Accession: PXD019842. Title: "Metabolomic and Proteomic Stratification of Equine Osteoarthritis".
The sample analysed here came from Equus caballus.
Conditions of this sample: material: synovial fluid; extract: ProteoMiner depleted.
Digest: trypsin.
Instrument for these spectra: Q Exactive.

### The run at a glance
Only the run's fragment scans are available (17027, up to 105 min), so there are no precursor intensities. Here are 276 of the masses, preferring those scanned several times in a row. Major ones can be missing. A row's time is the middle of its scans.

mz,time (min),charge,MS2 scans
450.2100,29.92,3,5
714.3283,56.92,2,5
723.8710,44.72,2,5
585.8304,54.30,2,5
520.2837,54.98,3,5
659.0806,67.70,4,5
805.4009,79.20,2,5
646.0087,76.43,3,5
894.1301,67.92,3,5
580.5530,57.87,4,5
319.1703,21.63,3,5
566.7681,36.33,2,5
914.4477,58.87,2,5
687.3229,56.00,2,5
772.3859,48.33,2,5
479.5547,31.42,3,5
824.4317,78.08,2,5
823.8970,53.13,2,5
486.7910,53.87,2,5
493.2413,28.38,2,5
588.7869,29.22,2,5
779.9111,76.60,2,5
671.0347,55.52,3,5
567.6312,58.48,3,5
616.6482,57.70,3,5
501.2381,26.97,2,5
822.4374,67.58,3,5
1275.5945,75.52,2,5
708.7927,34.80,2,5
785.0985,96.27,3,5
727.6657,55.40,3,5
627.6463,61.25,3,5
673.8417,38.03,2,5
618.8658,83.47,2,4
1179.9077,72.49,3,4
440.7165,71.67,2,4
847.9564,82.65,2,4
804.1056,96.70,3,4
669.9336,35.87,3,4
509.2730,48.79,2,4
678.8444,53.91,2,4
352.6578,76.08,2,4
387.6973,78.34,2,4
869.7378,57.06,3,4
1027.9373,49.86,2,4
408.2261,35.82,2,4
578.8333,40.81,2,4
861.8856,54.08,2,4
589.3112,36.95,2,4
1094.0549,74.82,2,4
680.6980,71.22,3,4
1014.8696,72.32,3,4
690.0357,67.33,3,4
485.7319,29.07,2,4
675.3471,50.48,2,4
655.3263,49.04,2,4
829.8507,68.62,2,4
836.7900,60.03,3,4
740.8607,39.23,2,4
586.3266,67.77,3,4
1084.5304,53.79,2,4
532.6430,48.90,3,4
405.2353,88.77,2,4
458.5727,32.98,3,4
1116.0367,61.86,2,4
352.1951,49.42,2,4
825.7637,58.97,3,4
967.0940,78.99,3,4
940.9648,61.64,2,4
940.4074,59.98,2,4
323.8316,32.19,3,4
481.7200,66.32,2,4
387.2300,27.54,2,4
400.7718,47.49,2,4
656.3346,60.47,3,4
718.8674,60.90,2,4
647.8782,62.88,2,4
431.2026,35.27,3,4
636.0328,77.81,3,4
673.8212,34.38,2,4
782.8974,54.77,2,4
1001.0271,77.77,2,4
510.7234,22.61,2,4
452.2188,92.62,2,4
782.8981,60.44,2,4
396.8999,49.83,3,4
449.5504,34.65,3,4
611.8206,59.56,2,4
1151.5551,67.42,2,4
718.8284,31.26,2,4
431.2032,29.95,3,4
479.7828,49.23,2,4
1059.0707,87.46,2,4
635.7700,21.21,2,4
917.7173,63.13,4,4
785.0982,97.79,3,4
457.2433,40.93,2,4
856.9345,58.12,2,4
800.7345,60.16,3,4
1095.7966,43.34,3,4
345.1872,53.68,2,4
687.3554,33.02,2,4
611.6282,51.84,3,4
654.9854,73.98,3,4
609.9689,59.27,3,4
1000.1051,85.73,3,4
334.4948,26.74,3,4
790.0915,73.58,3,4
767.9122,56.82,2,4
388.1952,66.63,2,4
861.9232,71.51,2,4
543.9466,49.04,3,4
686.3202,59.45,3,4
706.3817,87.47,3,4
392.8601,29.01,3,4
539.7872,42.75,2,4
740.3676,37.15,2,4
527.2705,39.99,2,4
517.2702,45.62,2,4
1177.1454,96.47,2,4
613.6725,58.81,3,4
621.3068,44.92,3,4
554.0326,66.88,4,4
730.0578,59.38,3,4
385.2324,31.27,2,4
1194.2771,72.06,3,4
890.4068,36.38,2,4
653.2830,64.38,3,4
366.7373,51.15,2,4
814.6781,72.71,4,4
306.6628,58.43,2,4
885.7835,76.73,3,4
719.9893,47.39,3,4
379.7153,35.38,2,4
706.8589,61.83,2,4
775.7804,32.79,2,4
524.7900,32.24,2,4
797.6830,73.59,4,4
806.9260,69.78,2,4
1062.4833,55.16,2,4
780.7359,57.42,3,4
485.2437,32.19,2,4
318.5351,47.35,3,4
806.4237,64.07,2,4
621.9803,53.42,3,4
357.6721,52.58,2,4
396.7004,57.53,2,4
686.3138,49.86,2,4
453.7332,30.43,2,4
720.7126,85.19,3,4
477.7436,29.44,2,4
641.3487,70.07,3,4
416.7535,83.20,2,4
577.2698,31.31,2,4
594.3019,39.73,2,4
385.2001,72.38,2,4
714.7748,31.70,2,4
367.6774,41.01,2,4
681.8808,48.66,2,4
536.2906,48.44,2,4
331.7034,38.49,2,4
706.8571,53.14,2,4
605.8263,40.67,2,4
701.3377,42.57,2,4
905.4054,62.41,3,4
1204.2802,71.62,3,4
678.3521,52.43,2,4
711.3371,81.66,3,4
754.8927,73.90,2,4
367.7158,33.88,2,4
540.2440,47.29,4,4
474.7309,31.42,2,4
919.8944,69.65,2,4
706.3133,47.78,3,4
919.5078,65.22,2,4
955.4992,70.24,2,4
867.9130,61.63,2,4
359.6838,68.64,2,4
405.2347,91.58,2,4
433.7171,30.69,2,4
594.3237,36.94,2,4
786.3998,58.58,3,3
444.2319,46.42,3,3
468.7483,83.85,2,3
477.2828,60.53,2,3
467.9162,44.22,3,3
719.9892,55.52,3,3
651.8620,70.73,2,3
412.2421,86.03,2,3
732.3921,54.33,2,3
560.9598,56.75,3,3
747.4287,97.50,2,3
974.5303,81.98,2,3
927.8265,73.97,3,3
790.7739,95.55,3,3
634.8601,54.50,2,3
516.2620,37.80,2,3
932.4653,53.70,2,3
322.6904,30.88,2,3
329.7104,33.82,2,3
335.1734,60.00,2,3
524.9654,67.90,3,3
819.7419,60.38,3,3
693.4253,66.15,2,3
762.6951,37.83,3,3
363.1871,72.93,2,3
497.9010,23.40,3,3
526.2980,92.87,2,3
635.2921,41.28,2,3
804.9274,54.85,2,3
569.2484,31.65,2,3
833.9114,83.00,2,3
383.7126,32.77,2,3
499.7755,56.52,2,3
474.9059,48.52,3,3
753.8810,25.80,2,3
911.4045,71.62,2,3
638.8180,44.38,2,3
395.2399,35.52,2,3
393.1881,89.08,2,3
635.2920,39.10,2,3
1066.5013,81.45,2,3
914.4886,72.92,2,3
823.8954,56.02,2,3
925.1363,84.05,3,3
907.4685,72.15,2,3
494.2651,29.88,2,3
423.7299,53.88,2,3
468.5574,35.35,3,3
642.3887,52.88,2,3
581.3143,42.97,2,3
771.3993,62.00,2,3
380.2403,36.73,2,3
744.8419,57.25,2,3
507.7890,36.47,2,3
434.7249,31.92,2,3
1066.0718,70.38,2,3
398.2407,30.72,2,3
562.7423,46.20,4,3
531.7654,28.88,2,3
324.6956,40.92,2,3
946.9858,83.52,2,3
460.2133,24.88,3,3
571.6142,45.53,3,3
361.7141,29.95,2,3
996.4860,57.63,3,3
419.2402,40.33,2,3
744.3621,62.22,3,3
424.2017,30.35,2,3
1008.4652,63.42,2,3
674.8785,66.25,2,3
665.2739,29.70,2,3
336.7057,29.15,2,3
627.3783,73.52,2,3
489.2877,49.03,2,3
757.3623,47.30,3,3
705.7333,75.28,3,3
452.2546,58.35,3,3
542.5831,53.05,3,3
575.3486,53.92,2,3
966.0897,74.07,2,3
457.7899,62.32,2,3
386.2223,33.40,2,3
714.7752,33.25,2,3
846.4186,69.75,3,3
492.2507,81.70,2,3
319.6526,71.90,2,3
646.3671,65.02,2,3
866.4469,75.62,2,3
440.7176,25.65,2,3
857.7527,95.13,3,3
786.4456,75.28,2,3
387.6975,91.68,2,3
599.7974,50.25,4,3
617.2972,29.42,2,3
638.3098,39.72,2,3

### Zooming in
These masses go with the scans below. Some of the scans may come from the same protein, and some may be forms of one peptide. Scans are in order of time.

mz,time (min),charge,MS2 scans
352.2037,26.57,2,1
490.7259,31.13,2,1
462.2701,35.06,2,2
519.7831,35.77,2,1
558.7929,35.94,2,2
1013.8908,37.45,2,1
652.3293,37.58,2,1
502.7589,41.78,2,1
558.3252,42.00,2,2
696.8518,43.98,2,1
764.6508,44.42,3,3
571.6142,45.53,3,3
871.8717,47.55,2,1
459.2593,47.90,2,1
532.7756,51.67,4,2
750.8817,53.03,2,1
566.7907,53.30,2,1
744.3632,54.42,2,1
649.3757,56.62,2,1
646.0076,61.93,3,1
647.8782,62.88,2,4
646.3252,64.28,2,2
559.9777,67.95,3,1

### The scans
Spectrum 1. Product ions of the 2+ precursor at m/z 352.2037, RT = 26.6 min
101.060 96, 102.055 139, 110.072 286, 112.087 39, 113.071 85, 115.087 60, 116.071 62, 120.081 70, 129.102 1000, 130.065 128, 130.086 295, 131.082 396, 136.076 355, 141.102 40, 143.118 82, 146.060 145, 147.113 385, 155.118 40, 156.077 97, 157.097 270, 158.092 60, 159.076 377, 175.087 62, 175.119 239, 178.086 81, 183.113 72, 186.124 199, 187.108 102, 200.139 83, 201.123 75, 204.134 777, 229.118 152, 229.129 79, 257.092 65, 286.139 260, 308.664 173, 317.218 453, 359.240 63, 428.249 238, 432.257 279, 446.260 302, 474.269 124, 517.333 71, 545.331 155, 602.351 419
Suggested sequence: TGVELGK
How sure: 99%
Labelled peaks:
y1-H2O: 129.102
y2: 204.134
y3: 317.218
y6: 602.351
a2: 131.082
y1: 147.113
b2: 159.076
y4: 446.260
y1-NH3: 130.086
internal GV: 157.097
internal GVE: 286.139
y4-H2O: 428.249
y2-H2O: 186.124
y5: 545.331
internal VE: 229.118
E immonium: 102.055
y2-NH3: 187.108
internal VE-CO: 201.123

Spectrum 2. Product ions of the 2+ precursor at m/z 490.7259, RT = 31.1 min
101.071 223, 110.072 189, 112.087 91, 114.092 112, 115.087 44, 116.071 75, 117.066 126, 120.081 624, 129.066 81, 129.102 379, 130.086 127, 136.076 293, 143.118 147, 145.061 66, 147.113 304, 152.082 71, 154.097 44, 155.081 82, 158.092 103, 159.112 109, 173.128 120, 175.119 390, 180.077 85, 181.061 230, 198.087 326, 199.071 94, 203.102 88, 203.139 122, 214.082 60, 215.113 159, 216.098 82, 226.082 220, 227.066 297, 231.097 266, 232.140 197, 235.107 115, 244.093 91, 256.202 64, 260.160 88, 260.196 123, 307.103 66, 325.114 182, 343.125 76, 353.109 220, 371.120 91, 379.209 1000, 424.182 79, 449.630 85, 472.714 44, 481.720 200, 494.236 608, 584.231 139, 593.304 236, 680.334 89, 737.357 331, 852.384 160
Suggested sequence: QDGSVDFGR
How sure: 99%
Labelled peaks:
y3: 379.209
F immonium: 120.081
y4: 494.236
y1: 175.119
y7: 737.357
b2-NH3: 227.066
y5: 593.304
a1: 101.071
b2-H2O: 226.082
parent-H2O(2+): 481.720
y2: 232.140
y8: 852.384
y2-NH3: 215.113
b6-H2O: 584.231
internal GS-CO: 117.066
y1-NH3: 158.092
b4-NH3: 371.120
R-NH3 immonium: 112.087
b2: 244.093
y6: 680.334
a2: 216.098
internal GS: 145.061

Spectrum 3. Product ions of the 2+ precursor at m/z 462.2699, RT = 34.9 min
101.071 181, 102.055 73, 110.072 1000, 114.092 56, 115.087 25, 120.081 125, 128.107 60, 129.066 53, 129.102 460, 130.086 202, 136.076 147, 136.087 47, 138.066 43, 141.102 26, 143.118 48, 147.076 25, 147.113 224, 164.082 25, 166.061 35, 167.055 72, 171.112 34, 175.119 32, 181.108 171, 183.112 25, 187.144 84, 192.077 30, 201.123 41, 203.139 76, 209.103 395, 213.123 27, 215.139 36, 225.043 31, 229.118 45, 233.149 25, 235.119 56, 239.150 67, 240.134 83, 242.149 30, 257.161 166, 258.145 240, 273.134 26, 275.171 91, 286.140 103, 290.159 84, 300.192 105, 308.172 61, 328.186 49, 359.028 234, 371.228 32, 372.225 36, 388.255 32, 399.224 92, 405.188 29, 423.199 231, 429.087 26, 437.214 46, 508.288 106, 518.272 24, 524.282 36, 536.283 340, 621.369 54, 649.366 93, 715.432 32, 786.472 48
Suggested sequence: HAVDLIQK
How sure: 99%
Labelled peaks:
H immonium: 110.072
y1-H2O: 129.102
b2: 209.103
b5: 536.283
y2-NH3: 258.145
b4: 423.199
y1: 147.113
y1-NH3: 130.086
Q immonium: 101.071
a2: 181.108
y2-H2O: 257.161
a5: 508.288
internal AVD: 286.140
b6: 649.366
internal AVDL: 399.224
y2: 275.171
b3-H2O: 290.159
b3: 308.172
a6: 621.369
internal VDL: 328.186
y7: 786.472
internal AV-CO: 143.118
internal DL: 229.118
internal DL-CO: 201.123
internal AV: 171.112
y3: 388.255
y6: 715.432
y3-NH3: 371.228
internal IQ: 242.149
b4-H2O: 405.188
b5-H2O: 518.272

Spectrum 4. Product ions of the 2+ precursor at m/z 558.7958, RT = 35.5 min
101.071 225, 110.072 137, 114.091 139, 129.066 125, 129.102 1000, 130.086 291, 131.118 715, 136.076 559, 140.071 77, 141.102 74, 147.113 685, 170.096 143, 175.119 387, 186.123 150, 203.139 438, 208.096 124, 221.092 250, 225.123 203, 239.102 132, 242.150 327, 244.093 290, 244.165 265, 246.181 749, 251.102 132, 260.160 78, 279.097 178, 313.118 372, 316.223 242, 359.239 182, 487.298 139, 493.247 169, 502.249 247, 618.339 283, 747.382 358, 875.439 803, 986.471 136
Suggested sequence: LQQEMQAIR
How sure: 99%
Labelled peaks:
y7: 875.439
y1: 175.119
y6: 747.382
b2: 242.150
y5: 618.339
y8(2+): 502.249
Q immonium: 101.071
b2-NH3: 225.123
y3: 359.239
y8-H2O(2+): 493.247
y4: 487.298
y8-NH3: 986.471

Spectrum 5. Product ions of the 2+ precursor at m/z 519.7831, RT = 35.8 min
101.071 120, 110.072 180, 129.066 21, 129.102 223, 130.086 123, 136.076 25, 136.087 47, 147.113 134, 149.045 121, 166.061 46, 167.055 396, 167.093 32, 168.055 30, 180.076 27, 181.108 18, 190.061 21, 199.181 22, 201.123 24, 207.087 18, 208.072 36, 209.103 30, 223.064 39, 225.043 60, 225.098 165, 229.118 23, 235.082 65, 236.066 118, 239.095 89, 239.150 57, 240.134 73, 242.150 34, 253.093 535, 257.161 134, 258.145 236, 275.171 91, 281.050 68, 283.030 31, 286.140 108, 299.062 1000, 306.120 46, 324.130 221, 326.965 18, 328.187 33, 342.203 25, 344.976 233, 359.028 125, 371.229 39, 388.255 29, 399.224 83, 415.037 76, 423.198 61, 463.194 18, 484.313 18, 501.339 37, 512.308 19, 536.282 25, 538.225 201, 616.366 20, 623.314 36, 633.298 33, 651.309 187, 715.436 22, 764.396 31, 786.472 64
Relative to scan 3, the neutral mass is about 115.03 Da heavier. Recurring here: scan 3's y1, y2, y3, y6 and y7. Moved by the same mass: scan 3's b2 to 324.130 (b3 here), b3 to 423.198 (b4 here), b4 to 538.225 (b5 here), b5 to 651.309 (b6 here), b6 to 764.396 (b7 here).
Suggested sequence: DHAVDLIQK
How sure: 99%
Labelled peaks:
b2: 253.093
y2-NH3: 258.145
y1-H2O: 129.102
b3: 324.130
b5: 538.225
b6: 651.309
H immonium: 110.072
a2: 225.098
y1: 147.113
y2-H2O: 257.161
y1-NH3: 130.086
Q immonium: 101.071
internal AVD: 286.140
y2: 275.171
internal AVDL: 399.224
b2-H2O: 235.082
y7: 786.472
b4: 423.198
b3-H2O: 306.120
y3-NH3: 371.229
y4: 501.339
a6: 623.314
internal IQ: 242.150
b6-H2O: 633.298
internal VDL: 328.187
b7: 764.396
internal HA: 209.103
y3: 388.255
internal DLI: 342.203
internal DL-CO: 201.123
internal DL: 229.118
y6: 715.436
y5: 616.366
y4-NH3: 484.313
internal HA-CO: 181.108

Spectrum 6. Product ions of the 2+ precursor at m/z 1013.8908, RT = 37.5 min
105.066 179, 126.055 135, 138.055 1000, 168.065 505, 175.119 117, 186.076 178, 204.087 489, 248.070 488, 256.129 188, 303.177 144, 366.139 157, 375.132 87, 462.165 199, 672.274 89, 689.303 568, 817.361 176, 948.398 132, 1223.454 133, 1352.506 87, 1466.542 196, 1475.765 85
Suggested sequence: SC[+57.0215]VDVNEC[+57.0215]DMGAPC[+57.0215]EQR
How sure: 99%
Labelled peaks:
y5: 689.303
b2: 248.070
b4: 462.165
y12: 1466.542
y7: 817.361
y2: 303.177
y10: 1223.454
y8: 948.398
y1: 175.119
y5-NH3: 672.274
internal C[+57.0215]VD: 375.132
y11: 1352.506

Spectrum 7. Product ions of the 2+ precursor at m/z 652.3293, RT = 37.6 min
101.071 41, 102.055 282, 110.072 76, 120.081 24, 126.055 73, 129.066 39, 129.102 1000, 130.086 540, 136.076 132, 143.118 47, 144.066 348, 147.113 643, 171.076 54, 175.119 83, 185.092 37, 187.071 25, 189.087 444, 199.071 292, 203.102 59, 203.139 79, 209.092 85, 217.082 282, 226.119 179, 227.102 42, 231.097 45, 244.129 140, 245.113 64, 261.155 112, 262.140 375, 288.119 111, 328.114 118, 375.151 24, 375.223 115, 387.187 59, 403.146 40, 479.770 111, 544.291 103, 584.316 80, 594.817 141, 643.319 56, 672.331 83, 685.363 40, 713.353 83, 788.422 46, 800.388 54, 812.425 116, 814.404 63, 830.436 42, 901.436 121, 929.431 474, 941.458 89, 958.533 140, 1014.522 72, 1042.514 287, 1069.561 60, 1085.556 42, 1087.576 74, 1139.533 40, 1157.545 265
Suggested sequence: DTEGLRQELN[+0.9840]K
How sure: 99%
Labelled peaks:
y1-H2O: 129.102
y1: 147.113
y1-NH3: 130.086
b8: 929.431
a2: 189.087
y2: 262.140
b2-H2O: 199.071
b9: 1042.514
b2: 217.082
E immonium: 102.055
b10: 1157.545
y10(2+): 594.817
y2-H2O: 244.129
y8: 958.533
a8: 901.436
b3-H2O: 328.114
y3: 375.223
internal TEG: 288.119
y8(2+): 479.770
y9(2+): 544.291
b6: 672.331
y9: 1087.576
a9: 1014.522
y2-NH3: 245.113
y9-H2O: 1069.561
internal TE-CO: 203.102
parent-H2O(2+): 643.319
b7: 800.388
y6: 788.422
internal TE: 231.097
Q immonium: 101.071
b4: 403.146
b10-H2O: 1139.533
internal EG: 187.071
a4: 375.151

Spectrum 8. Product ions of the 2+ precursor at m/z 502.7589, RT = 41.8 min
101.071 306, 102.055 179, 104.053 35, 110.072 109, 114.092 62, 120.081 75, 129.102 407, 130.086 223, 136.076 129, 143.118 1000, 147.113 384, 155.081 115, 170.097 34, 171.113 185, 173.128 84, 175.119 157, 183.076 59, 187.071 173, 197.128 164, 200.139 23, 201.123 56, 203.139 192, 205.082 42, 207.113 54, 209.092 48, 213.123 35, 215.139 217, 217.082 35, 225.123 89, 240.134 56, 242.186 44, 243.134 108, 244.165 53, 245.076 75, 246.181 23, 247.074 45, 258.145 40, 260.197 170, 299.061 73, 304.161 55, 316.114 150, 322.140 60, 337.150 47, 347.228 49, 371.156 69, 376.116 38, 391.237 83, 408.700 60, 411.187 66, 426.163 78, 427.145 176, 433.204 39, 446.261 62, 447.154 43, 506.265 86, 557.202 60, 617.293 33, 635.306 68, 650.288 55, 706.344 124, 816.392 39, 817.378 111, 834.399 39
Suggested sequence: GIQAEDMLK
How sure: 99%
Labelled peaks:
a2: 143.118
y1-H2O: 129.102
y1: 147.113
Q immonium: 101.071
y1-NH3: 130.086
b2: 171.113
E immonium: 102.055
y2: 260.197
internal AED: 316.114
y6: 706.344
y7-NH3: 817.378
y4: 506.265
y3: 391.237
y5: 635.306
y7-H2O(2+): 408.700
y2-H2O: 242.186
internal AEDM: 447.154
y7: 834.399
y7-H2O: 816.392
internal EDM: 376.116
M immonium: 104.053
y5-H2O: 617.293

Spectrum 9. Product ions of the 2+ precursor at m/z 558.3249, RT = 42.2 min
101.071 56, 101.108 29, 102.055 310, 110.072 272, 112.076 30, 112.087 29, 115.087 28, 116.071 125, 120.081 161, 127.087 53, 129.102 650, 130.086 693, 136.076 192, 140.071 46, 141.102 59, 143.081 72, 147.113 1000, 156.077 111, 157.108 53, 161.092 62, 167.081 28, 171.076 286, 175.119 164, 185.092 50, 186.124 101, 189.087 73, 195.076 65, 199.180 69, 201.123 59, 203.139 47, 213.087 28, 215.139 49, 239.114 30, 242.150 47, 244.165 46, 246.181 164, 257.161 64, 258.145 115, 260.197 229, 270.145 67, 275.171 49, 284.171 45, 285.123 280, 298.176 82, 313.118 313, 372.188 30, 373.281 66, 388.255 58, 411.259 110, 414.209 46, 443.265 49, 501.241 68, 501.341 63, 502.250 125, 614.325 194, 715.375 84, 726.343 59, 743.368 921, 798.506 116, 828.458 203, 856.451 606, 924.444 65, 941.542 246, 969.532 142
Suggested sequence: RQESLELIK
How sure: 99%
Labelled peaks:
y1: 147.113
b6: 743.368
y1-NH3: 130.086
y1-H2O: 129.102
b7: 856.451
E immonium: 102.055
a8: 941.542
y2: 260.197
a7: 828.458
b5: 614.325
b8: 969.532
a6: 715.375
b4: 501.241
y3: 373.281
b6-NH3: 726.343
internal SL: 201.123
Q immonium: 101.071
b3: 414.209
b6(2+): 372.188
K immonium: 101.108
R-NH3 immonium: 112.087

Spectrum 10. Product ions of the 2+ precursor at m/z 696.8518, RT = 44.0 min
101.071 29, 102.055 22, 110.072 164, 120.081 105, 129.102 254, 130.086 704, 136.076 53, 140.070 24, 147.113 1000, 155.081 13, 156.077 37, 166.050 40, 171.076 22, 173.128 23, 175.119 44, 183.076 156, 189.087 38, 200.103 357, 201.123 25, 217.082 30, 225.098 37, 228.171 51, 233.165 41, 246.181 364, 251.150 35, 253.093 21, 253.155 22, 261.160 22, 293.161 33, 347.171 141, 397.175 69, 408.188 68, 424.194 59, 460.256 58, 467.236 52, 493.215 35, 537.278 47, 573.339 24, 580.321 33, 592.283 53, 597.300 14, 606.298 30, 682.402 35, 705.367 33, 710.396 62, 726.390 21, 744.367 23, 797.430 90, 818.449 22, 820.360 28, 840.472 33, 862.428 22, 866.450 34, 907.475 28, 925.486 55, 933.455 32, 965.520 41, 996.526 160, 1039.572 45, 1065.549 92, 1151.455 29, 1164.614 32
Suggested sequence: AQFILHSQAC[+47.9847]VK
How sure: 90%
Labelled peaks:
y1: 147.113
y1-NH3: 130.086
y2: 246.181
b2: 200.103
y1-H2O: 129.102
H immonium: 110.072
b9: 996.526
b2-NH3: 183.076
b3: 347.171
F immonium: 120.081
b7: 797.430
y3: 397.175
b6: 710.396
internal HSQA: 424.194
b4: 460.256
b8: 925.486
y2-H2O: 228.171
internal FI-CO: 233.165
internal HS: 225.098
internal LH: 251.150
a6: 682.402
Q immonium: 101.071
b8-H2O: 907.475
y7: 820.360
b5: 573.339
internal FI: 261.160
y10(2+): 597.300

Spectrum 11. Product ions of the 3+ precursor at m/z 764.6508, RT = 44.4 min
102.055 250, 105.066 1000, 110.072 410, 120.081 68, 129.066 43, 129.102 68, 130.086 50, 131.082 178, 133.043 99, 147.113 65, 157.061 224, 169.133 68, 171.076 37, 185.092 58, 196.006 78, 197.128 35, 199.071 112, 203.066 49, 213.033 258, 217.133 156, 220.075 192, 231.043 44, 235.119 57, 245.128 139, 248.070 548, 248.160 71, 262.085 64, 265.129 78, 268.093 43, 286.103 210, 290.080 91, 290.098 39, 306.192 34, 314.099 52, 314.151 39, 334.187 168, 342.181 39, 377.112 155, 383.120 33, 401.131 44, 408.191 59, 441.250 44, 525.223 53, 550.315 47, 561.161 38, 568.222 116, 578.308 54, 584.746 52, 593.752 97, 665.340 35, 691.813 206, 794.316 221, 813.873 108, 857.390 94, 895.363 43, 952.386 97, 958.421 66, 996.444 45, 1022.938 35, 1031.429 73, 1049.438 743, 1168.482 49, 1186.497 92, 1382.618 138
Suggested sequence: SC[+57.0215]ESDSPFPVHPGTPEC[+57.0215]C[+57.0215]TK
How sure: 99%
Labelled peaks:
y9: 1049.438
b2: 248.070
H immonium: 110.072
E immonium: 102.055
y6: 794.316
y12(2+): 691.813
a2: 220.075
internal PVH: 334.187
internal PF-CO: 217.133
b3: 377.112
internal PF: 245.128
y12: 1382.618
y4: 568.222
y14(2+): 813.873
C(cam) immonium: 133.043
y10(2+): 593.752
y8: 952.386
y15(2+): 857.390
y10: 1186.497
internal C[+57.0215]E: 290.080
y9-H2O: 1031.429
y2: 248.160
y1-H2O: 129.102
internal PV-CO: 169.133
F immonium: 120.081
y17(2+): 958.421
y1: 147.113
internal C[+57.0215]T: 262.085
y3: 408.191
internal SP: 185.092
internal HP: 235.119
internal PFPVH: 578.308
y9(2+): 525.223
y10-H2O(2+): 584.746
y1-NH3: 130.086
y10-H2O: 1168.482
internal SD: 203.066
internal PFPV: 441.250
y7: 895.363
internal PFP: 342.181
internal SDS: 290.098
b5-H2O: 561.161
y18(2+): 1022.938
internal PV: 197.128

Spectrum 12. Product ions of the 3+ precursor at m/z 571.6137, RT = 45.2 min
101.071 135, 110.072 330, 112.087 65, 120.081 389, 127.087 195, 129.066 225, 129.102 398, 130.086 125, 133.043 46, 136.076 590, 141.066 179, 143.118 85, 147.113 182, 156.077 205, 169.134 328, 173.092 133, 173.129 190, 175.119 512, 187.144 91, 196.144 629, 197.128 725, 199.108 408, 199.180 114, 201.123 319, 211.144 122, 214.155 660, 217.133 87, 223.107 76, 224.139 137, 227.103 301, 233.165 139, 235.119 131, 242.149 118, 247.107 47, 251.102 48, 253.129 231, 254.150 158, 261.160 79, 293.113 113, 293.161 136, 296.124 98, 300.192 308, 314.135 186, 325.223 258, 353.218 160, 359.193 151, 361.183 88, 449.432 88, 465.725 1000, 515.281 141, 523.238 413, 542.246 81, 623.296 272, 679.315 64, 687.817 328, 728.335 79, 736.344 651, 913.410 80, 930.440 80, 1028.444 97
Suggested sequence: QLPESLN[+0.9840]SYYRGER
How sure: 99%
Labelled peaks:
y7(2+): 465.725
a2: 214.155
y12(2+): 736.344
Y immonium: 136.076
y1: 175.119
y8(2+): 523.238
y11(2+): 687.817
y10(2+): 623.296
internal PES: 314.135
b2-H2O: 224.139
a1: 101.071
b2: 242.149
internal PES-H2O: 296.124
y8-NH3: 1028.444
y3: 361.183
internal PESLN[+0.9840]: 542.246
y7: 930.440
y7-NH3: 913.410
R-NH3 immonium: 112.087

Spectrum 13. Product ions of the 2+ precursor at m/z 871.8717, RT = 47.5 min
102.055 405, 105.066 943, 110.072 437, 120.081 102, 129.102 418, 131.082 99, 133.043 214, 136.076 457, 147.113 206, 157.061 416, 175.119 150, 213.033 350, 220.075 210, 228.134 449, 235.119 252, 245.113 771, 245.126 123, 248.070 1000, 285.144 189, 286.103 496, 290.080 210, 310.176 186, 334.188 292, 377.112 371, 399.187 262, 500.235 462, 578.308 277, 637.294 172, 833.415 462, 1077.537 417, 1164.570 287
Against scan 11, the neutral mass is about 549.20 Da lighter. Recurring here: scan 11's b2 and b3. Shifted by that mass: that scan's y6 to 245.113 (y2 here), y9 to 500.235 (y5 here), y10 to 637.294 (y6 here), y12 to 833.415 (y8 here).
Suggested sequence: SC[+57.0215]ESDSPFPVHPGTPE
How sure: 99%
Labelled peaks:
b2: 248.070
y2: 245.113
y8: 833.415
y5: 500.235
H immonium: 110.072
y10: 1077.537
E immonium: 102.055
b3: 377.112
internal PVH: 334.188
y11: 1164.570
internal PFPVH: 578.308
internal HP: 235.119
C(cam) immonium: 133.043
a2: 220.075
internal C[+57.0215]E: 290.080
y6: 637.294
internal PF: 245.126
F immonium: 120.081

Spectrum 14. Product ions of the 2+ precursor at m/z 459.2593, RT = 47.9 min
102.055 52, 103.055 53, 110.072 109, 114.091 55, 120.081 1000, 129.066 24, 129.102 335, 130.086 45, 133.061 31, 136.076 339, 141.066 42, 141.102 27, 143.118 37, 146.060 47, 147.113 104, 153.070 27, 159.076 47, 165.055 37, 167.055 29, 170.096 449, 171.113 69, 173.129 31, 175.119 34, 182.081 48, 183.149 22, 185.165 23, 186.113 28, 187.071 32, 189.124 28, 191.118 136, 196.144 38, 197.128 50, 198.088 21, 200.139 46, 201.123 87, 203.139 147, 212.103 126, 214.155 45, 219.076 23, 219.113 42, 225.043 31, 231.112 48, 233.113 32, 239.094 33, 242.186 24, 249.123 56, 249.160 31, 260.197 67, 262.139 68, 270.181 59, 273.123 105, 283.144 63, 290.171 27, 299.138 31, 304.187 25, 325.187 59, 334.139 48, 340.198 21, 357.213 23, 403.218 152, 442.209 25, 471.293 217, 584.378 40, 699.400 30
Suggested sequence: FADIPNLK
How sure: 75%
Also possible: none of these - 25%
Labelled peaks:
F immonium: 120.081
y1-H2O: 129.102
y4: 471.293
a2: 191.118
y1: 147.113
y2: 260.197
internal IPN: 325.187
b3: 334.139
y1-NH3: 130.086
b2: 219.113
y5: 584.378
y6: 699.400
y2-H2O: 242.186
y3-NH3: 357.213

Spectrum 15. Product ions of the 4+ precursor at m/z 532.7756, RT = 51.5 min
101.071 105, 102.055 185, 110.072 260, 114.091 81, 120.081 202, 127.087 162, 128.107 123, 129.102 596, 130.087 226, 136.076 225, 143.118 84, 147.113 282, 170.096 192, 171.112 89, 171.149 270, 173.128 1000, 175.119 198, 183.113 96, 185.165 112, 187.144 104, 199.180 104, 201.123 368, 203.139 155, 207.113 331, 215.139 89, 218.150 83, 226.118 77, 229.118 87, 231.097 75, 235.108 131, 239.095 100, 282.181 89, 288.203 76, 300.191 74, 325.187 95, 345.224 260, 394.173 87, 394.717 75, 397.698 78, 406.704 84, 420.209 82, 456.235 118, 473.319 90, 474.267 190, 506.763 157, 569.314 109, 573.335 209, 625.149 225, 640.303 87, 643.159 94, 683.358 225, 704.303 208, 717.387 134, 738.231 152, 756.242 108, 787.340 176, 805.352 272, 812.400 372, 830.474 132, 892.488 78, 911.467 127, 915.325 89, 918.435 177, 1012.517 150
Suggested sequence: M[+15.9949]RPSTDTLVVTVENSHGLR
How sure: 99%
Labelled peaks:
y7: 812.400
b7: 805.352
y3: 345.224
H immonium: 110.072
y6: 683.358
b6: 704.303
y1: 175.119
E immonium: 102.055
b8: 918.435
b7-H2O: 787.340
y9(2+): 506.763
y9: 1012.517
y8: 911.467
y8(2+): 456.235
y5: 569.314
internal VVT-H2O: 282.181
b7-H2O(2+): 394.173
b6-CH4SO: 640.303
y7(2+): 406.704
y7-H2O(2+): 397.698
y2: 288.203
internal VVT: 300.191

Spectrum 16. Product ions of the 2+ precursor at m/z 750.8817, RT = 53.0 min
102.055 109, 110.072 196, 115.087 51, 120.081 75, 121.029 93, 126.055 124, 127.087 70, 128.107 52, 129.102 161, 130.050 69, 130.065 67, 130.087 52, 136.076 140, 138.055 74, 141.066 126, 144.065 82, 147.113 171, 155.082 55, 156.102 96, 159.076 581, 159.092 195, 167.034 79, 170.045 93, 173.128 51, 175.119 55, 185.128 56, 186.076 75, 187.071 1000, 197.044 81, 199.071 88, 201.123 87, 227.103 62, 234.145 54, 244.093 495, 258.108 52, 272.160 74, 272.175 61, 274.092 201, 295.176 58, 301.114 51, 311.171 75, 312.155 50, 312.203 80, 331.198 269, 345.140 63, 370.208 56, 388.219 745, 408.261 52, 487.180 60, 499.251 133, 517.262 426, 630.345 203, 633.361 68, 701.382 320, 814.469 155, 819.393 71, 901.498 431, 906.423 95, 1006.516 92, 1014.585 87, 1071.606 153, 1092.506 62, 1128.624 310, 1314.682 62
Suggested sequence: DAGEGGLSLAIEGPSK
How sure: 99%
Labelled peaks:
b2: 187.071
y4: 388.219
a2: 159.076
b3: 244.093
y9: 901.498
y5: 517.262
y7: 701.382
y12: 1128.624
y3: 331.198
y6: 630.345
y1: 147.113
y1-H2O: 129.102
y8: 814.469
y11: 1071.606
y5-H2O: 499.251
E immonium: 102.055
y10: 1014.585
internal LS: 201.123
internal SLA: 272.160
internal GP-CO: 127.087
y14: 1314.682
b6: 487.180
y4-H2O: 370.208
internal LA: 185.128
internal GP: 155.082
y2: 234.145
y1-NH3: 130.087
internal AGE: 258.108
internal GEGG: 301.114
internal LS-CO: 173.128

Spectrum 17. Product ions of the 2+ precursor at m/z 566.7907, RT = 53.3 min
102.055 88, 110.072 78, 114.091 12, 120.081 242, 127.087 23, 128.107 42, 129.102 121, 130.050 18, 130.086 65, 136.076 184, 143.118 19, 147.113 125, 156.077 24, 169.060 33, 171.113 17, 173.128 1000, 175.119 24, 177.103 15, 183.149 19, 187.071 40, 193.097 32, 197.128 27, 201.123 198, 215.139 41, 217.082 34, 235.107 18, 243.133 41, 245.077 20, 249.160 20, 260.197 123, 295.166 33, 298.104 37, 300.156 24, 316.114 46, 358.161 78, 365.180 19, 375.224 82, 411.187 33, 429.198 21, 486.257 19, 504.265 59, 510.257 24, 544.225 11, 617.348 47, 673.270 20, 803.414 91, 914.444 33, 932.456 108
Suggested sequence: SLEGELEDLK
How sure: 99%
Labelled peaks:
a2: 173.128
b2: 201.123
y1: 147.113
y2: 260.197
y1-H2O: 129.102
y8: 932.456
y7: 803.414
E immonium: 102.055
y3: 375.224
internal LED: 358.161
y1-NH3: 130.086
y4: 504.265
y5: 617.348
internal EGE: 316.114
internal LE-CO: 215.139
internal LE: 243.133
internal EG: 187.071
internal EGE-H2O: 298.104
internal ED-CO: 217.082
internal EG-H2O: 169.060
y8-H2O: 914.444
internal LEG: 300.156
internal LEGE: 429.198
internal ED: 245.077
y4-H2O: 486.257

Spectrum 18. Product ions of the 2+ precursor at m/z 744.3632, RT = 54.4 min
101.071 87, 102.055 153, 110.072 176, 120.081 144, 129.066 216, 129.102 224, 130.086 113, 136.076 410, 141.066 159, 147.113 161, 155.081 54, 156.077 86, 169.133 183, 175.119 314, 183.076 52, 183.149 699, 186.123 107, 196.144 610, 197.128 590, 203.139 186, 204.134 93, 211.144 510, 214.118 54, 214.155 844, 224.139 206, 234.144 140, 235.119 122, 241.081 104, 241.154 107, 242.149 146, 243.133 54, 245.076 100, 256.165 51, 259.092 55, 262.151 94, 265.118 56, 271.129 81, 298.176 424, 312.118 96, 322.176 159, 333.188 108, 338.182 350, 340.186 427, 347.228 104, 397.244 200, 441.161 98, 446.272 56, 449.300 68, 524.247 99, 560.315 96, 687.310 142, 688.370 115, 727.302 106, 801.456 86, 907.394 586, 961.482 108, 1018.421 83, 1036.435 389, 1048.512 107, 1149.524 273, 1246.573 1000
Suggested sequence: QLPLEYGYGEYR
How sure: 99%
Labelled peaks:
y10: 1246.573
a2: 214.155
internal LP-CO: 183.149
y7: 907.394
internal LP: 211.144
internal PLE: 340.186
Y immonium: 136.076
y8: 1036.435
y2: 338.182
y1: 175.119
y9: 1149.524
b2-H2O: 224.139
b3-NH3: 322.176
E immonium: 102.055
b2: 242.149
y5: 687.310
y6-NH3: 727.302
y4: 524.247
a1: 101.071
y8-H2O: 1018.421
internal LE: 243.133

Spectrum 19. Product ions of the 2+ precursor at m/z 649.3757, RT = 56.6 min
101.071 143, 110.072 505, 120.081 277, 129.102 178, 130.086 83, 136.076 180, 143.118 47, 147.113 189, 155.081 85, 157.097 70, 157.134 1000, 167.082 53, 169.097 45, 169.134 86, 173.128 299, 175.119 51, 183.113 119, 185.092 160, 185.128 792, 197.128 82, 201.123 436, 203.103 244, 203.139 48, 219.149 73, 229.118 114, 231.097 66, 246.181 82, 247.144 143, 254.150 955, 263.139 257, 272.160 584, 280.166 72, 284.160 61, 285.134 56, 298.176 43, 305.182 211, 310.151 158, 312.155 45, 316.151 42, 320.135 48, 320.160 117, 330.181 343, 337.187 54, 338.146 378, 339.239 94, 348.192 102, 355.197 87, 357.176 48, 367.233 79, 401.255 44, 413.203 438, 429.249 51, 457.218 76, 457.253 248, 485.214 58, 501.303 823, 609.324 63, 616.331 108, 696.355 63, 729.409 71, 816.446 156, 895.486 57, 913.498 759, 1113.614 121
Suggested sequence: AISLPSLDPVSAK
How sure: 99%
Labelled peaks:
a2: 157.134
b3-H2O: 254.150
y5: 501.303
b2: 185.128
y9: 913.498
b3: 272.160
internal PSLD: 413.203
y2-NH3: 201.123
y9(2+): 457.253
y3: 305.182
y1: 147.113
y1-H2O: 129.102
internal PS: 185.092
y8: 816.446
y11: 1113.614
internal LD: 229.118
y6: 616.331
internal PVSA: 355.197
internal PV-CO: 169.134
y1-NH3: 130.086
internal PV: 197.128
b4-H2O: 367.233
internal SLP-H2O: 280.166
y7: 729.409
internal PS-CO: 157.097
internal PSLDPV: 609.324
internal PVS: 284.160
y9-H2O: 895.486
internal PS-H2O: 167.082
internal DPV: 312.155
internal SLP: 298.176
internal SLD: 316.151

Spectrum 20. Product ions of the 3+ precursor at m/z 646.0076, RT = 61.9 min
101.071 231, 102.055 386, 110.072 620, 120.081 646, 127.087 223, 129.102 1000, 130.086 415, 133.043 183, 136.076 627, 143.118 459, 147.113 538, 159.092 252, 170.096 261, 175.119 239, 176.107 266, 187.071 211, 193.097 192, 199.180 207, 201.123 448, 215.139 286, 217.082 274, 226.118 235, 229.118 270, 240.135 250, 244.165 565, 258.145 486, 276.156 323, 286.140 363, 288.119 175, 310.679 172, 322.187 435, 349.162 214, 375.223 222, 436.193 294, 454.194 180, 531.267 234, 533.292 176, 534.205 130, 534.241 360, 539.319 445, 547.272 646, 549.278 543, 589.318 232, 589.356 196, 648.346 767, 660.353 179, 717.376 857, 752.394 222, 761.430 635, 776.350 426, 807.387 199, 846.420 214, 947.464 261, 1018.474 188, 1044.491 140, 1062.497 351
Suggested sequence: PNHSLVLLDTEGLGDVEK
How sure: 99%
Labelled peaks:
y1-H2O: 129.102
y7: 717.376
b6: 648.346
y5: 547.272
b7: 761.430
H immonium: 110.072
b5: 549.278
y1: 147.113
y2-H2O: 258.145
internal SL: 201.123
y1-NH3: 130.086
E immonium: 102.055
internal LGD: 286.140
y10: 1062.497
y2: 276.156
b4: 436.193
internal DT: 217.082
internal LD: 229.118
y9: 947.464
b5-H2O: 531.267
y3: 375.223
y8: 846.420
b3: 349.162
internal EG: 187.071
y6: 660.353
internal TEG: 288.119
y10-H2O: 1044.491

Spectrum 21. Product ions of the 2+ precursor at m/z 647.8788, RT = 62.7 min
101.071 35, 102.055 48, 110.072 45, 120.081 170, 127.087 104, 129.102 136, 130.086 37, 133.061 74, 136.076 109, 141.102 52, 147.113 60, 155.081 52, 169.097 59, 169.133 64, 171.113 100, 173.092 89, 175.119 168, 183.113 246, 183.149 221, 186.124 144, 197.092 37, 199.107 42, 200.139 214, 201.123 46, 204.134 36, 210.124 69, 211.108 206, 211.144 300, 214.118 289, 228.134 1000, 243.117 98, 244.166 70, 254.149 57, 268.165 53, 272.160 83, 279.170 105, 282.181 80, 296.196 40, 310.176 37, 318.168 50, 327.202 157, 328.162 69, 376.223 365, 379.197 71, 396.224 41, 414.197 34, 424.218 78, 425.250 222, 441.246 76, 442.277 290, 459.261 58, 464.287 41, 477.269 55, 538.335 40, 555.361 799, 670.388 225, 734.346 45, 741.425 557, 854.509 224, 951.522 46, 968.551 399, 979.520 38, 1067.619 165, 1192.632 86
Suggested sequence: LNVNIADLPGLR
How sure: 99%
Labelled peaks:
b2: 228.134
y5: 555.361
y7: 741.425
y9: 968.551
internal LP: 211.144
y4: 442.277
internal NV: 214.118
y6: 670.388
y8: 854.509
y4-NH3: 425.250
internal LP-CO: 183.149
a2: 200.139
b2-NH3: 211.108
y1: 175.119
y10: 1067.619
b3: 327.202
internal NV-CO: 186.124
internal PG-CO: 127.087
internal GL: 171.113
b4-NH3: 424.218
b4: 441.246
b2-H2O: 210.124
internal NVN: 328.162
internal LPG: 268.165
internal PG: 155.081
y9-NH3: 951.522
y5-NH3: 538.335
b3-NH3: 310.176
internal NIAD: 414.197

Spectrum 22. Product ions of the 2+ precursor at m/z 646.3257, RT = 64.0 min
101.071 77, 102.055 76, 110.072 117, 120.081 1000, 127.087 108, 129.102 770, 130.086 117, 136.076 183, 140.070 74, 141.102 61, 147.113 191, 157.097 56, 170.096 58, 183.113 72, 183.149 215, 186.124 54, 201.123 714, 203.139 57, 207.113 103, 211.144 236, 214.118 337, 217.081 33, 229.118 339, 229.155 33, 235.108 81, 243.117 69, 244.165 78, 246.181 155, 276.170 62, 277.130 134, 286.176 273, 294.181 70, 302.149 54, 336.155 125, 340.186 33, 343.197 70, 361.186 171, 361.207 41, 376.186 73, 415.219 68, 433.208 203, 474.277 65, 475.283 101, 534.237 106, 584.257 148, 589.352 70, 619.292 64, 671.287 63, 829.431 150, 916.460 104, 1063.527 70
Suggested sequence: DLFSPLEEDVK
How sure: 99%
Labelled peaks:
F immonium: 120.081
y1-H2O: 129.102
a2: 201.123
b2: 229.118
internal PL: 211.144
internal PL-CO: 183.149
y1: 147.113
y2: 246.181
y7: 829.431
internal PLEED: 584.257
y1-NH3: 130.086
y8: 916.460
internal FS-CO: 207.113
internal FS: 235.108
E immonium: 102.055
b3: 376.186
y3-H2O: 343.197
y9: 1063.527
y7(2+): 415.219
y5: 619.292
y3: 361.207
internal PLE: 340.186
y2-NH3: 229.155

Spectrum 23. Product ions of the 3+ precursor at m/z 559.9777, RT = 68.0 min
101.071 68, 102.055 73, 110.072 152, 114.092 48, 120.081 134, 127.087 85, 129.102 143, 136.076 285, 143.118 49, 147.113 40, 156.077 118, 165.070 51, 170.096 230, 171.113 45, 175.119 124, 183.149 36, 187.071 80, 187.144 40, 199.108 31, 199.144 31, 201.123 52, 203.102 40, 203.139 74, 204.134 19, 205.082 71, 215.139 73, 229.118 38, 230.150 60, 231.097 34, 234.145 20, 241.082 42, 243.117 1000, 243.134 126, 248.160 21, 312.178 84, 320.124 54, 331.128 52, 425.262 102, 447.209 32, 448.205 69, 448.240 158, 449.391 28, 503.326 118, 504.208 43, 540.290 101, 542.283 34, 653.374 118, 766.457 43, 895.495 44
Suggested sequence: LPTETLQELLDLHR
How sure: 99%
Labelled peaks:
H immonium: 110.072
y1: 175.119
y5: 653.374
y3: 425.262
y4: 540.290
y2: 312.178
E immonium: 102.055
Q immonium: 101.071
y7: 895.495
y6: 766.457
a2: 183.149
b5: 542.283

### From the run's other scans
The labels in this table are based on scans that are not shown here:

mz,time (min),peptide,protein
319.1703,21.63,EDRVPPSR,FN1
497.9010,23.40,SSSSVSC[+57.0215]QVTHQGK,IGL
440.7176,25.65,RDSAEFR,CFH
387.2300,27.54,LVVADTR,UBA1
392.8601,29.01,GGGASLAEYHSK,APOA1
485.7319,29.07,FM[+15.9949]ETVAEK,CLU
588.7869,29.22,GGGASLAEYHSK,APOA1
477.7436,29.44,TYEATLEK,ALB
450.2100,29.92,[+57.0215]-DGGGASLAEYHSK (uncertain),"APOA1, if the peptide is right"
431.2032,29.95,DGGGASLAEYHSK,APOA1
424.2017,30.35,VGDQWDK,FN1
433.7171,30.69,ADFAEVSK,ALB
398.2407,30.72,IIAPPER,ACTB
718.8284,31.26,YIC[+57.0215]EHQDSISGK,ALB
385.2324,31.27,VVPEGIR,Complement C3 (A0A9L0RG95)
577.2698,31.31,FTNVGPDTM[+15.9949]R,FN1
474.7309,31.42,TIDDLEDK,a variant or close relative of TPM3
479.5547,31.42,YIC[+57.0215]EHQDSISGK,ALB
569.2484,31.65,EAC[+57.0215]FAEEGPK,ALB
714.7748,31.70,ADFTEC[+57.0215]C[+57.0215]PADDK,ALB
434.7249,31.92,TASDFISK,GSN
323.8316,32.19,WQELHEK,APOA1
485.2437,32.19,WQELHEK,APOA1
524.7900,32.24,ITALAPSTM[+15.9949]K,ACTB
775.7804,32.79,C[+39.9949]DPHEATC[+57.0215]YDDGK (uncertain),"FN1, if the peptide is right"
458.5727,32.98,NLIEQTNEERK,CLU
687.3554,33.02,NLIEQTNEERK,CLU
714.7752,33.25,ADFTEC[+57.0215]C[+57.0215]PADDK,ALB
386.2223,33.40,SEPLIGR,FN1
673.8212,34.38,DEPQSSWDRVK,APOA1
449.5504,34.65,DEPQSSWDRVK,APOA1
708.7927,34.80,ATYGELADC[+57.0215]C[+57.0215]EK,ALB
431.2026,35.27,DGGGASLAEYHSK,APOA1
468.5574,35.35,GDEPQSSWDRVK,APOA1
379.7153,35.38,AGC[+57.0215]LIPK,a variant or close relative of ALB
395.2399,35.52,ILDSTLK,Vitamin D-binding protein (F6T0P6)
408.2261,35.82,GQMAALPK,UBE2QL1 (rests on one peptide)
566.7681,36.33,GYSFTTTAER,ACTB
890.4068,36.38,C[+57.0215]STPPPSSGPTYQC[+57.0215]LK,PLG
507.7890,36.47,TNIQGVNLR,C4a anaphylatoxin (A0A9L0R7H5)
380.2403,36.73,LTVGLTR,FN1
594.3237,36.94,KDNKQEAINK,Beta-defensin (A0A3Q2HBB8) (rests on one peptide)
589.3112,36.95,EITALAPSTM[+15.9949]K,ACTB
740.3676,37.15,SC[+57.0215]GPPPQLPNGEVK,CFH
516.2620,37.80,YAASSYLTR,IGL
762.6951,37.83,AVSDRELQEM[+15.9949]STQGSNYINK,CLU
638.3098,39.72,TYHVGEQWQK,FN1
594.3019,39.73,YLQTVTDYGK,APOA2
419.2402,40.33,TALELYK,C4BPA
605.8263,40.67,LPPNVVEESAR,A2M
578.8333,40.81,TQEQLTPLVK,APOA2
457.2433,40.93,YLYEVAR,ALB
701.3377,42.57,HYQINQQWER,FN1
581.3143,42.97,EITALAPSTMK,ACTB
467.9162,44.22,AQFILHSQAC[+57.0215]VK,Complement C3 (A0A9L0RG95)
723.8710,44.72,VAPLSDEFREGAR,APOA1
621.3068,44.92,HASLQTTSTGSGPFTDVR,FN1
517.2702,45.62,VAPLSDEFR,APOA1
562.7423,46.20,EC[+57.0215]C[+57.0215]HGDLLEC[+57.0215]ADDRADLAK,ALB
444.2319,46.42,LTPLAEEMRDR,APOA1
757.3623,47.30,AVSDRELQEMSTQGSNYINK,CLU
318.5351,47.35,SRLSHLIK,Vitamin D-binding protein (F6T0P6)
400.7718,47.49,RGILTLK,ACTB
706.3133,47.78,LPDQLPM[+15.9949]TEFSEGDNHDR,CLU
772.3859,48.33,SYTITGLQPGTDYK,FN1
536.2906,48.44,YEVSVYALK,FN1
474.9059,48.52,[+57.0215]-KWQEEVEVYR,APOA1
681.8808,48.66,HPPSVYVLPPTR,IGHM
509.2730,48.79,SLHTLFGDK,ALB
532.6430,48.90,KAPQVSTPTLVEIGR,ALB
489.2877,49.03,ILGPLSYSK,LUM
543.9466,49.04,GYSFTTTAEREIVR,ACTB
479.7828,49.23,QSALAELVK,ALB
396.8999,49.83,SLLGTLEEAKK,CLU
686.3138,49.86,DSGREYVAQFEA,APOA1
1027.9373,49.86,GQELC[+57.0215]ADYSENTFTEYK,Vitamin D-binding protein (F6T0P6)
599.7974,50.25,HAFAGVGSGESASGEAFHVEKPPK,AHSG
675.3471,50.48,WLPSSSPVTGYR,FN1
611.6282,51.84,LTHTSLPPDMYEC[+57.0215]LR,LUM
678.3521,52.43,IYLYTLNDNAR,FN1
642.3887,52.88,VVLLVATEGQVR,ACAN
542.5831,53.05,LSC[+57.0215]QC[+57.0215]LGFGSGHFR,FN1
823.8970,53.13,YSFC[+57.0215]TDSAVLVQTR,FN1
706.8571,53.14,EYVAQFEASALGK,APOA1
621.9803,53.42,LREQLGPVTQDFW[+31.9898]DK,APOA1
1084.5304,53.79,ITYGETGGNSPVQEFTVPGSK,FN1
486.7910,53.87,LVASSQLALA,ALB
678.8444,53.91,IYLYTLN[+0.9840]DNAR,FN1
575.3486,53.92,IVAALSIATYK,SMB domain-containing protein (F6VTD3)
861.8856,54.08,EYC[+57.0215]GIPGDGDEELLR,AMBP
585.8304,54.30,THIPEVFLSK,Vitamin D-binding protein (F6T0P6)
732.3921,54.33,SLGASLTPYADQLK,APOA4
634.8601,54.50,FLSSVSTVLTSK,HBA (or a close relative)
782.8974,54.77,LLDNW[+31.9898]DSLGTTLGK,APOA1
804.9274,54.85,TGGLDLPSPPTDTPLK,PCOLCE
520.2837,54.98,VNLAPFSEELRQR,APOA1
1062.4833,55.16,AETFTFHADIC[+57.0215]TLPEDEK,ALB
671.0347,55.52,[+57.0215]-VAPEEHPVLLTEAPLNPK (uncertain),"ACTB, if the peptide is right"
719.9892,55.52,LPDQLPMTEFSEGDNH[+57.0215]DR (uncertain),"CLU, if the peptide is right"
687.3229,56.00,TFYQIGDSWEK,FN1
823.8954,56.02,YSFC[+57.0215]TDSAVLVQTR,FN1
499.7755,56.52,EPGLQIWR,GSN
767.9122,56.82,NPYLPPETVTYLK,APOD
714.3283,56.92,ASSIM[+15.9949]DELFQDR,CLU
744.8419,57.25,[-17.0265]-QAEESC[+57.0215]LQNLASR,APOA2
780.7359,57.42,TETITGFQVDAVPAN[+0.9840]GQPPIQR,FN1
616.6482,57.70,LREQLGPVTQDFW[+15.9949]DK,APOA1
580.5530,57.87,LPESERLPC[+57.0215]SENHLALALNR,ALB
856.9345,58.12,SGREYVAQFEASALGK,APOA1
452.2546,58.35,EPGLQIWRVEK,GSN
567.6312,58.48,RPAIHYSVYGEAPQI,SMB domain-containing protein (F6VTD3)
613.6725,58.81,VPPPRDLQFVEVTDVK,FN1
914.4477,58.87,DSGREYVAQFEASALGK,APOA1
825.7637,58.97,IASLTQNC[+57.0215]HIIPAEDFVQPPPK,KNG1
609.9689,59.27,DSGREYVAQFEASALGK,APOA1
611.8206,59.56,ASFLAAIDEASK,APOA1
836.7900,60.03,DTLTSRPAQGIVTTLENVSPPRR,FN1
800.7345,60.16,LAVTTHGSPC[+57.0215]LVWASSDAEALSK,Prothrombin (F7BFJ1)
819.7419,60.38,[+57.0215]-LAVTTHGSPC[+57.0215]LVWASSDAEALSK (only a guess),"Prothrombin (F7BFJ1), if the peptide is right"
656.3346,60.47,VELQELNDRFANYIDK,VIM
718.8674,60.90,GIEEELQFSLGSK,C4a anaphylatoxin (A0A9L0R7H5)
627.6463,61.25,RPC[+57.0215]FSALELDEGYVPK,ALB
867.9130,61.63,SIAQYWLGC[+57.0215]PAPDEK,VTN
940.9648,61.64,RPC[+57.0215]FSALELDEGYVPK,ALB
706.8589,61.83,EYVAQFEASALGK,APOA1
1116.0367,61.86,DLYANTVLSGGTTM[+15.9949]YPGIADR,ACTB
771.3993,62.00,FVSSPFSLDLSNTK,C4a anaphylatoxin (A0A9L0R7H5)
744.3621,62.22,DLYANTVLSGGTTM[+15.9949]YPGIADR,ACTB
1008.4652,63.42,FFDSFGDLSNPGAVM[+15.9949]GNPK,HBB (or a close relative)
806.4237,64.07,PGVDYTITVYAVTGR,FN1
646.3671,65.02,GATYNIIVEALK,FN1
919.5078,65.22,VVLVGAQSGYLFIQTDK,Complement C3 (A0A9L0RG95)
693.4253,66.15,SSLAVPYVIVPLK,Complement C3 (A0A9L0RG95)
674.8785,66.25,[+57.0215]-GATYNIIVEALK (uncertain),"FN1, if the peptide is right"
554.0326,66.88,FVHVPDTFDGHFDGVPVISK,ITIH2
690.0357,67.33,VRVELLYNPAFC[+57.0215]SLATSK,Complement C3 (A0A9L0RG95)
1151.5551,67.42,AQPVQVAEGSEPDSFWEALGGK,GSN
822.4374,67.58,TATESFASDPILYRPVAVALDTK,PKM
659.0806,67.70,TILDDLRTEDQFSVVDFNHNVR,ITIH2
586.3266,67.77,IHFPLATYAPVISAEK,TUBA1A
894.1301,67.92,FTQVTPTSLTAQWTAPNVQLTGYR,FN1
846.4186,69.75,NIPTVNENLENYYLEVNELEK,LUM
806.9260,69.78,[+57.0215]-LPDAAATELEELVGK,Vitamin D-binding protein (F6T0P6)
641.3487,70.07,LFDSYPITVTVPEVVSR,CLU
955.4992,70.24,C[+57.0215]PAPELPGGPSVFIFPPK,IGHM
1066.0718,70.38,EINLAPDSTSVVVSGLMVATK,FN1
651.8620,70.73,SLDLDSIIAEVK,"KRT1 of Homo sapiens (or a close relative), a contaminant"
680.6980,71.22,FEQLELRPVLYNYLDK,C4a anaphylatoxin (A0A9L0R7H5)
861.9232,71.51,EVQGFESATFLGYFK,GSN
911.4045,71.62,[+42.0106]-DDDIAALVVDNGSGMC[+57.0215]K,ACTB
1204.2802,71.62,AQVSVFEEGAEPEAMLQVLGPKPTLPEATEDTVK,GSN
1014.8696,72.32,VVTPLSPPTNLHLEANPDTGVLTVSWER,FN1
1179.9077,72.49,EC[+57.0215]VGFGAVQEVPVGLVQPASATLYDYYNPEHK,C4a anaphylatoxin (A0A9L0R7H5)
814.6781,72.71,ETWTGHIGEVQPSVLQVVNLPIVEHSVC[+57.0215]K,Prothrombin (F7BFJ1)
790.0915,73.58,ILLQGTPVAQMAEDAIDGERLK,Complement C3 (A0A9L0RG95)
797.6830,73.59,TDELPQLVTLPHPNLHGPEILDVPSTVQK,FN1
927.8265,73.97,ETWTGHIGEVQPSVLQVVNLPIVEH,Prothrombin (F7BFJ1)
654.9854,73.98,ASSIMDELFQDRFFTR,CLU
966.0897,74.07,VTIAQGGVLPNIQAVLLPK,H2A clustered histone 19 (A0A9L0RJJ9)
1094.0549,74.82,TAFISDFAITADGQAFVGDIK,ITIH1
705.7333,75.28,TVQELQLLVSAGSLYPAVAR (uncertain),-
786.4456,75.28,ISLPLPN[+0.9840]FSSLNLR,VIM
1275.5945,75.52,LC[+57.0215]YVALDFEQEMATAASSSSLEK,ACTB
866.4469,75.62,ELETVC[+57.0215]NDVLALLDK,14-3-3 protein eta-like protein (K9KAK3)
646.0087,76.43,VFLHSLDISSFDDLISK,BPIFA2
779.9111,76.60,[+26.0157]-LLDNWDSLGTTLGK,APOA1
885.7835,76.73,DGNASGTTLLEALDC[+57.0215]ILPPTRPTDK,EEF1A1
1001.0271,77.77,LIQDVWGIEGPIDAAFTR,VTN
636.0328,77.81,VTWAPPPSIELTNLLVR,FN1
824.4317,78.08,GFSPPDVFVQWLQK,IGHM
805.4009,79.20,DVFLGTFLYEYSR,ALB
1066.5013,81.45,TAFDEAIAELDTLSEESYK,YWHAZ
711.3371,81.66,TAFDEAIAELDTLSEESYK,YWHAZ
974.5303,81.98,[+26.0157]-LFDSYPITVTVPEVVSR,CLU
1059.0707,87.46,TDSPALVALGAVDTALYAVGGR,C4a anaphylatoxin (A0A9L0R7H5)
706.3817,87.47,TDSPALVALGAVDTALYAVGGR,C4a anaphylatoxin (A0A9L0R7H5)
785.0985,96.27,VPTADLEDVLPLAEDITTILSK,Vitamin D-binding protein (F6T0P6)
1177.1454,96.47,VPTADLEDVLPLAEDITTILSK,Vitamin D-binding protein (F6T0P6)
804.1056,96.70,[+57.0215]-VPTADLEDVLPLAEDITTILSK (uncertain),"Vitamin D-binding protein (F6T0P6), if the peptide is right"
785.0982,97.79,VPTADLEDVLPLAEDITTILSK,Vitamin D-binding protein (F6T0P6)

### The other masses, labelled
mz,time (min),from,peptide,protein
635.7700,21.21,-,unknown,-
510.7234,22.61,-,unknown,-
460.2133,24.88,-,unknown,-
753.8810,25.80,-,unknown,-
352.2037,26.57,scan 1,TGVELGK,FLNA
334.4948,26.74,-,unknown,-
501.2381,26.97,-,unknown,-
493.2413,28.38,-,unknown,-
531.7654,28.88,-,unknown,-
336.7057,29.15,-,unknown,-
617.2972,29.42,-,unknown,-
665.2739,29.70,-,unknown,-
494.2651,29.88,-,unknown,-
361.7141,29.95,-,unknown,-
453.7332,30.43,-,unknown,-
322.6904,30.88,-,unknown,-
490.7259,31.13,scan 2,QDGSVDFGR,FGB
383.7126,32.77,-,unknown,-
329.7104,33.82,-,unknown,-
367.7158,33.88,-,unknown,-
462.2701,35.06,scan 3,HAVDLIQK,C4a anaphylatoxin (A0A9L0R7H5)
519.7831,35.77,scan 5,DHAVDLIQK,C4a anaphylatoxin (A0A9L0R7H5)
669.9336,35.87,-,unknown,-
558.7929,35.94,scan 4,LQQEMQAIR,GBP1
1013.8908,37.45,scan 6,SC[+57.0215]VDVNEC[+57.0215]DMGAPC[+57.0215]EQR,EFEMP2
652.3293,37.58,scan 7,DTEGLRQELN[+0.9840]K,APOA1
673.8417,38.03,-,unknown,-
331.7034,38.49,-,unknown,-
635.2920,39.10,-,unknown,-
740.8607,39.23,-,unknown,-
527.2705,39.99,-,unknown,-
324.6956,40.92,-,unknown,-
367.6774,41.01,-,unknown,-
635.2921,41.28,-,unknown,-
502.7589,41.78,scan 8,GIQAEDMLK,GBP1
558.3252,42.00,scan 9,RQESLELIK,Complement C3 (A0A9L0RG95)
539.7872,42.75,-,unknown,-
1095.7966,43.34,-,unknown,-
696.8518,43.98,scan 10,AQFILHSQAC[+47.9847]VK,Complement C3 (A0A9L0RG95)
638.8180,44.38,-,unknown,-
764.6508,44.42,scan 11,SC[+57.0215]ESDSPFPVHPGTPEC[+57.0215]C[+57.0215]TK,Vitamin D-binding protein (F6T0P6)
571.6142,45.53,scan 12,QLPESLN[+0.9840]SYYRGER,Ceruloplasmin (F6PQ46)
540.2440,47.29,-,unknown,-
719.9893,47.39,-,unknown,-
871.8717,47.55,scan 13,SC[+57.0215]ESDSPFPVHPGTPE,Vitamin D-binding protein (F6T0P6)
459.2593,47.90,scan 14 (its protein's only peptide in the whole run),FADIPNLK (uncertain),"OGN, if the peptide is right (rests on one peptide)"
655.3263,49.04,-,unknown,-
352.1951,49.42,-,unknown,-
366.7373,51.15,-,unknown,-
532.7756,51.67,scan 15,M[+15.9949]RPSTDTLVVTVENSHGLR,C4a anaphylatoxin (A0A9L0R7H5)
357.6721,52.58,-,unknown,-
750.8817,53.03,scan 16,DAGEGGLSLAIEGPSK,FLNA
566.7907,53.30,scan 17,SLEGELEDLK,LMNB1
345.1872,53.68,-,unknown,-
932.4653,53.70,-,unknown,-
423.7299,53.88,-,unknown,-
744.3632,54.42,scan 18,QLPLEYGYGEYR,C8B
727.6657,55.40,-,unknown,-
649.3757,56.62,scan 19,AISLPSLDPVSAK,APOB
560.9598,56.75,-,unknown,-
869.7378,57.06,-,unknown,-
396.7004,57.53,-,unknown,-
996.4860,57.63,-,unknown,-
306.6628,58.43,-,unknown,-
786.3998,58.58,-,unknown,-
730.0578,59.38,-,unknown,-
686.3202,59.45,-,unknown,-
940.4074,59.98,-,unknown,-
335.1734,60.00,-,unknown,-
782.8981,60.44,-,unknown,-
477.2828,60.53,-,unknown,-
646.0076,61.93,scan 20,PNHSLVLLDTEGLGDVEK,GBP1
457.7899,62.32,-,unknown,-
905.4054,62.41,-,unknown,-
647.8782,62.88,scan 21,LNVNIADLPGLR,C4a anaphylatoxin (A0A9L0R7H5)
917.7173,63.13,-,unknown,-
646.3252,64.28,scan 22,DLFSPLEEDVK,a variant or close relative of GBP1
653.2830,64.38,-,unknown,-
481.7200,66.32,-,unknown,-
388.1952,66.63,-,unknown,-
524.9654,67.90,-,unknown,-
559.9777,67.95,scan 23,LPTETLQELLDLHR,GBP1
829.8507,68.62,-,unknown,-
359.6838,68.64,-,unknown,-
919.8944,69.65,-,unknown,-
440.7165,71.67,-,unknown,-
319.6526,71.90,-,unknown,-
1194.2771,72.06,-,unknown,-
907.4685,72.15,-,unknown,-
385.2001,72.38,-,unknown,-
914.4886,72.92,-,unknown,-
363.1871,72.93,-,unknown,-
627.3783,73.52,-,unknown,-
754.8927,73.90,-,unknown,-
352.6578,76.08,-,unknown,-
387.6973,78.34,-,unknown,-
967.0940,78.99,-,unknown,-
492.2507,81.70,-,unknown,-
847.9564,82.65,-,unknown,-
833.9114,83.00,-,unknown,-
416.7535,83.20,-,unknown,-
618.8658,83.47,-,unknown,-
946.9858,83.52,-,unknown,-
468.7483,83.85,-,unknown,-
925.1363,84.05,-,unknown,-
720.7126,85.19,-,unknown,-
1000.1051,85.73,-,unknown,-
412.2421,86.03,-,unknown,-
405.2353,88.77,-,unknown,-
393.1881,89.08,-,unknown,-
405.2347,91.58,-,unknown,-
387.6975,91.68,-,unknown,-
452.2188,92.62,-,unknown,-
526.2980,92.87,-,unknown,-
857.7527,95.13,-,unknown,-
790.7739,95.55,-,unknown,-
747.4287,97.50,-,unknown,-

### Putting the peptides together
- Scans 1 and 16: 2 peptides of Filamin A (FLNA, F7BH02). These scans cover residues 885-891 and 1892-1907 of its 2647 residues.
- Scans 3, 5, 15 and 21: 4 peptides of C4a anaphylatoxin (LOC100059239, A0A9L0R7H5). These scans cover residues 167-185, 326-337 and 1043-1051 of its 1744 residues.
- Scans 4, 8, 20, 22 and 23: 5 peptides of Guanylate binding protein 1 (GBP1, F7D8W6) or of its close relatives.
- Scans 9 and 10: 2 peptides of Complement C3 (C3, A0A9L0RG95). These scans cover residues 784-795 and 1115-1123 of its 1736 residues.
- Scans 11 and 13: 2 peptides of Vitamin D-binding protein (GC, F6T0P6). These scans cover residues 109-128 of its 488 residues.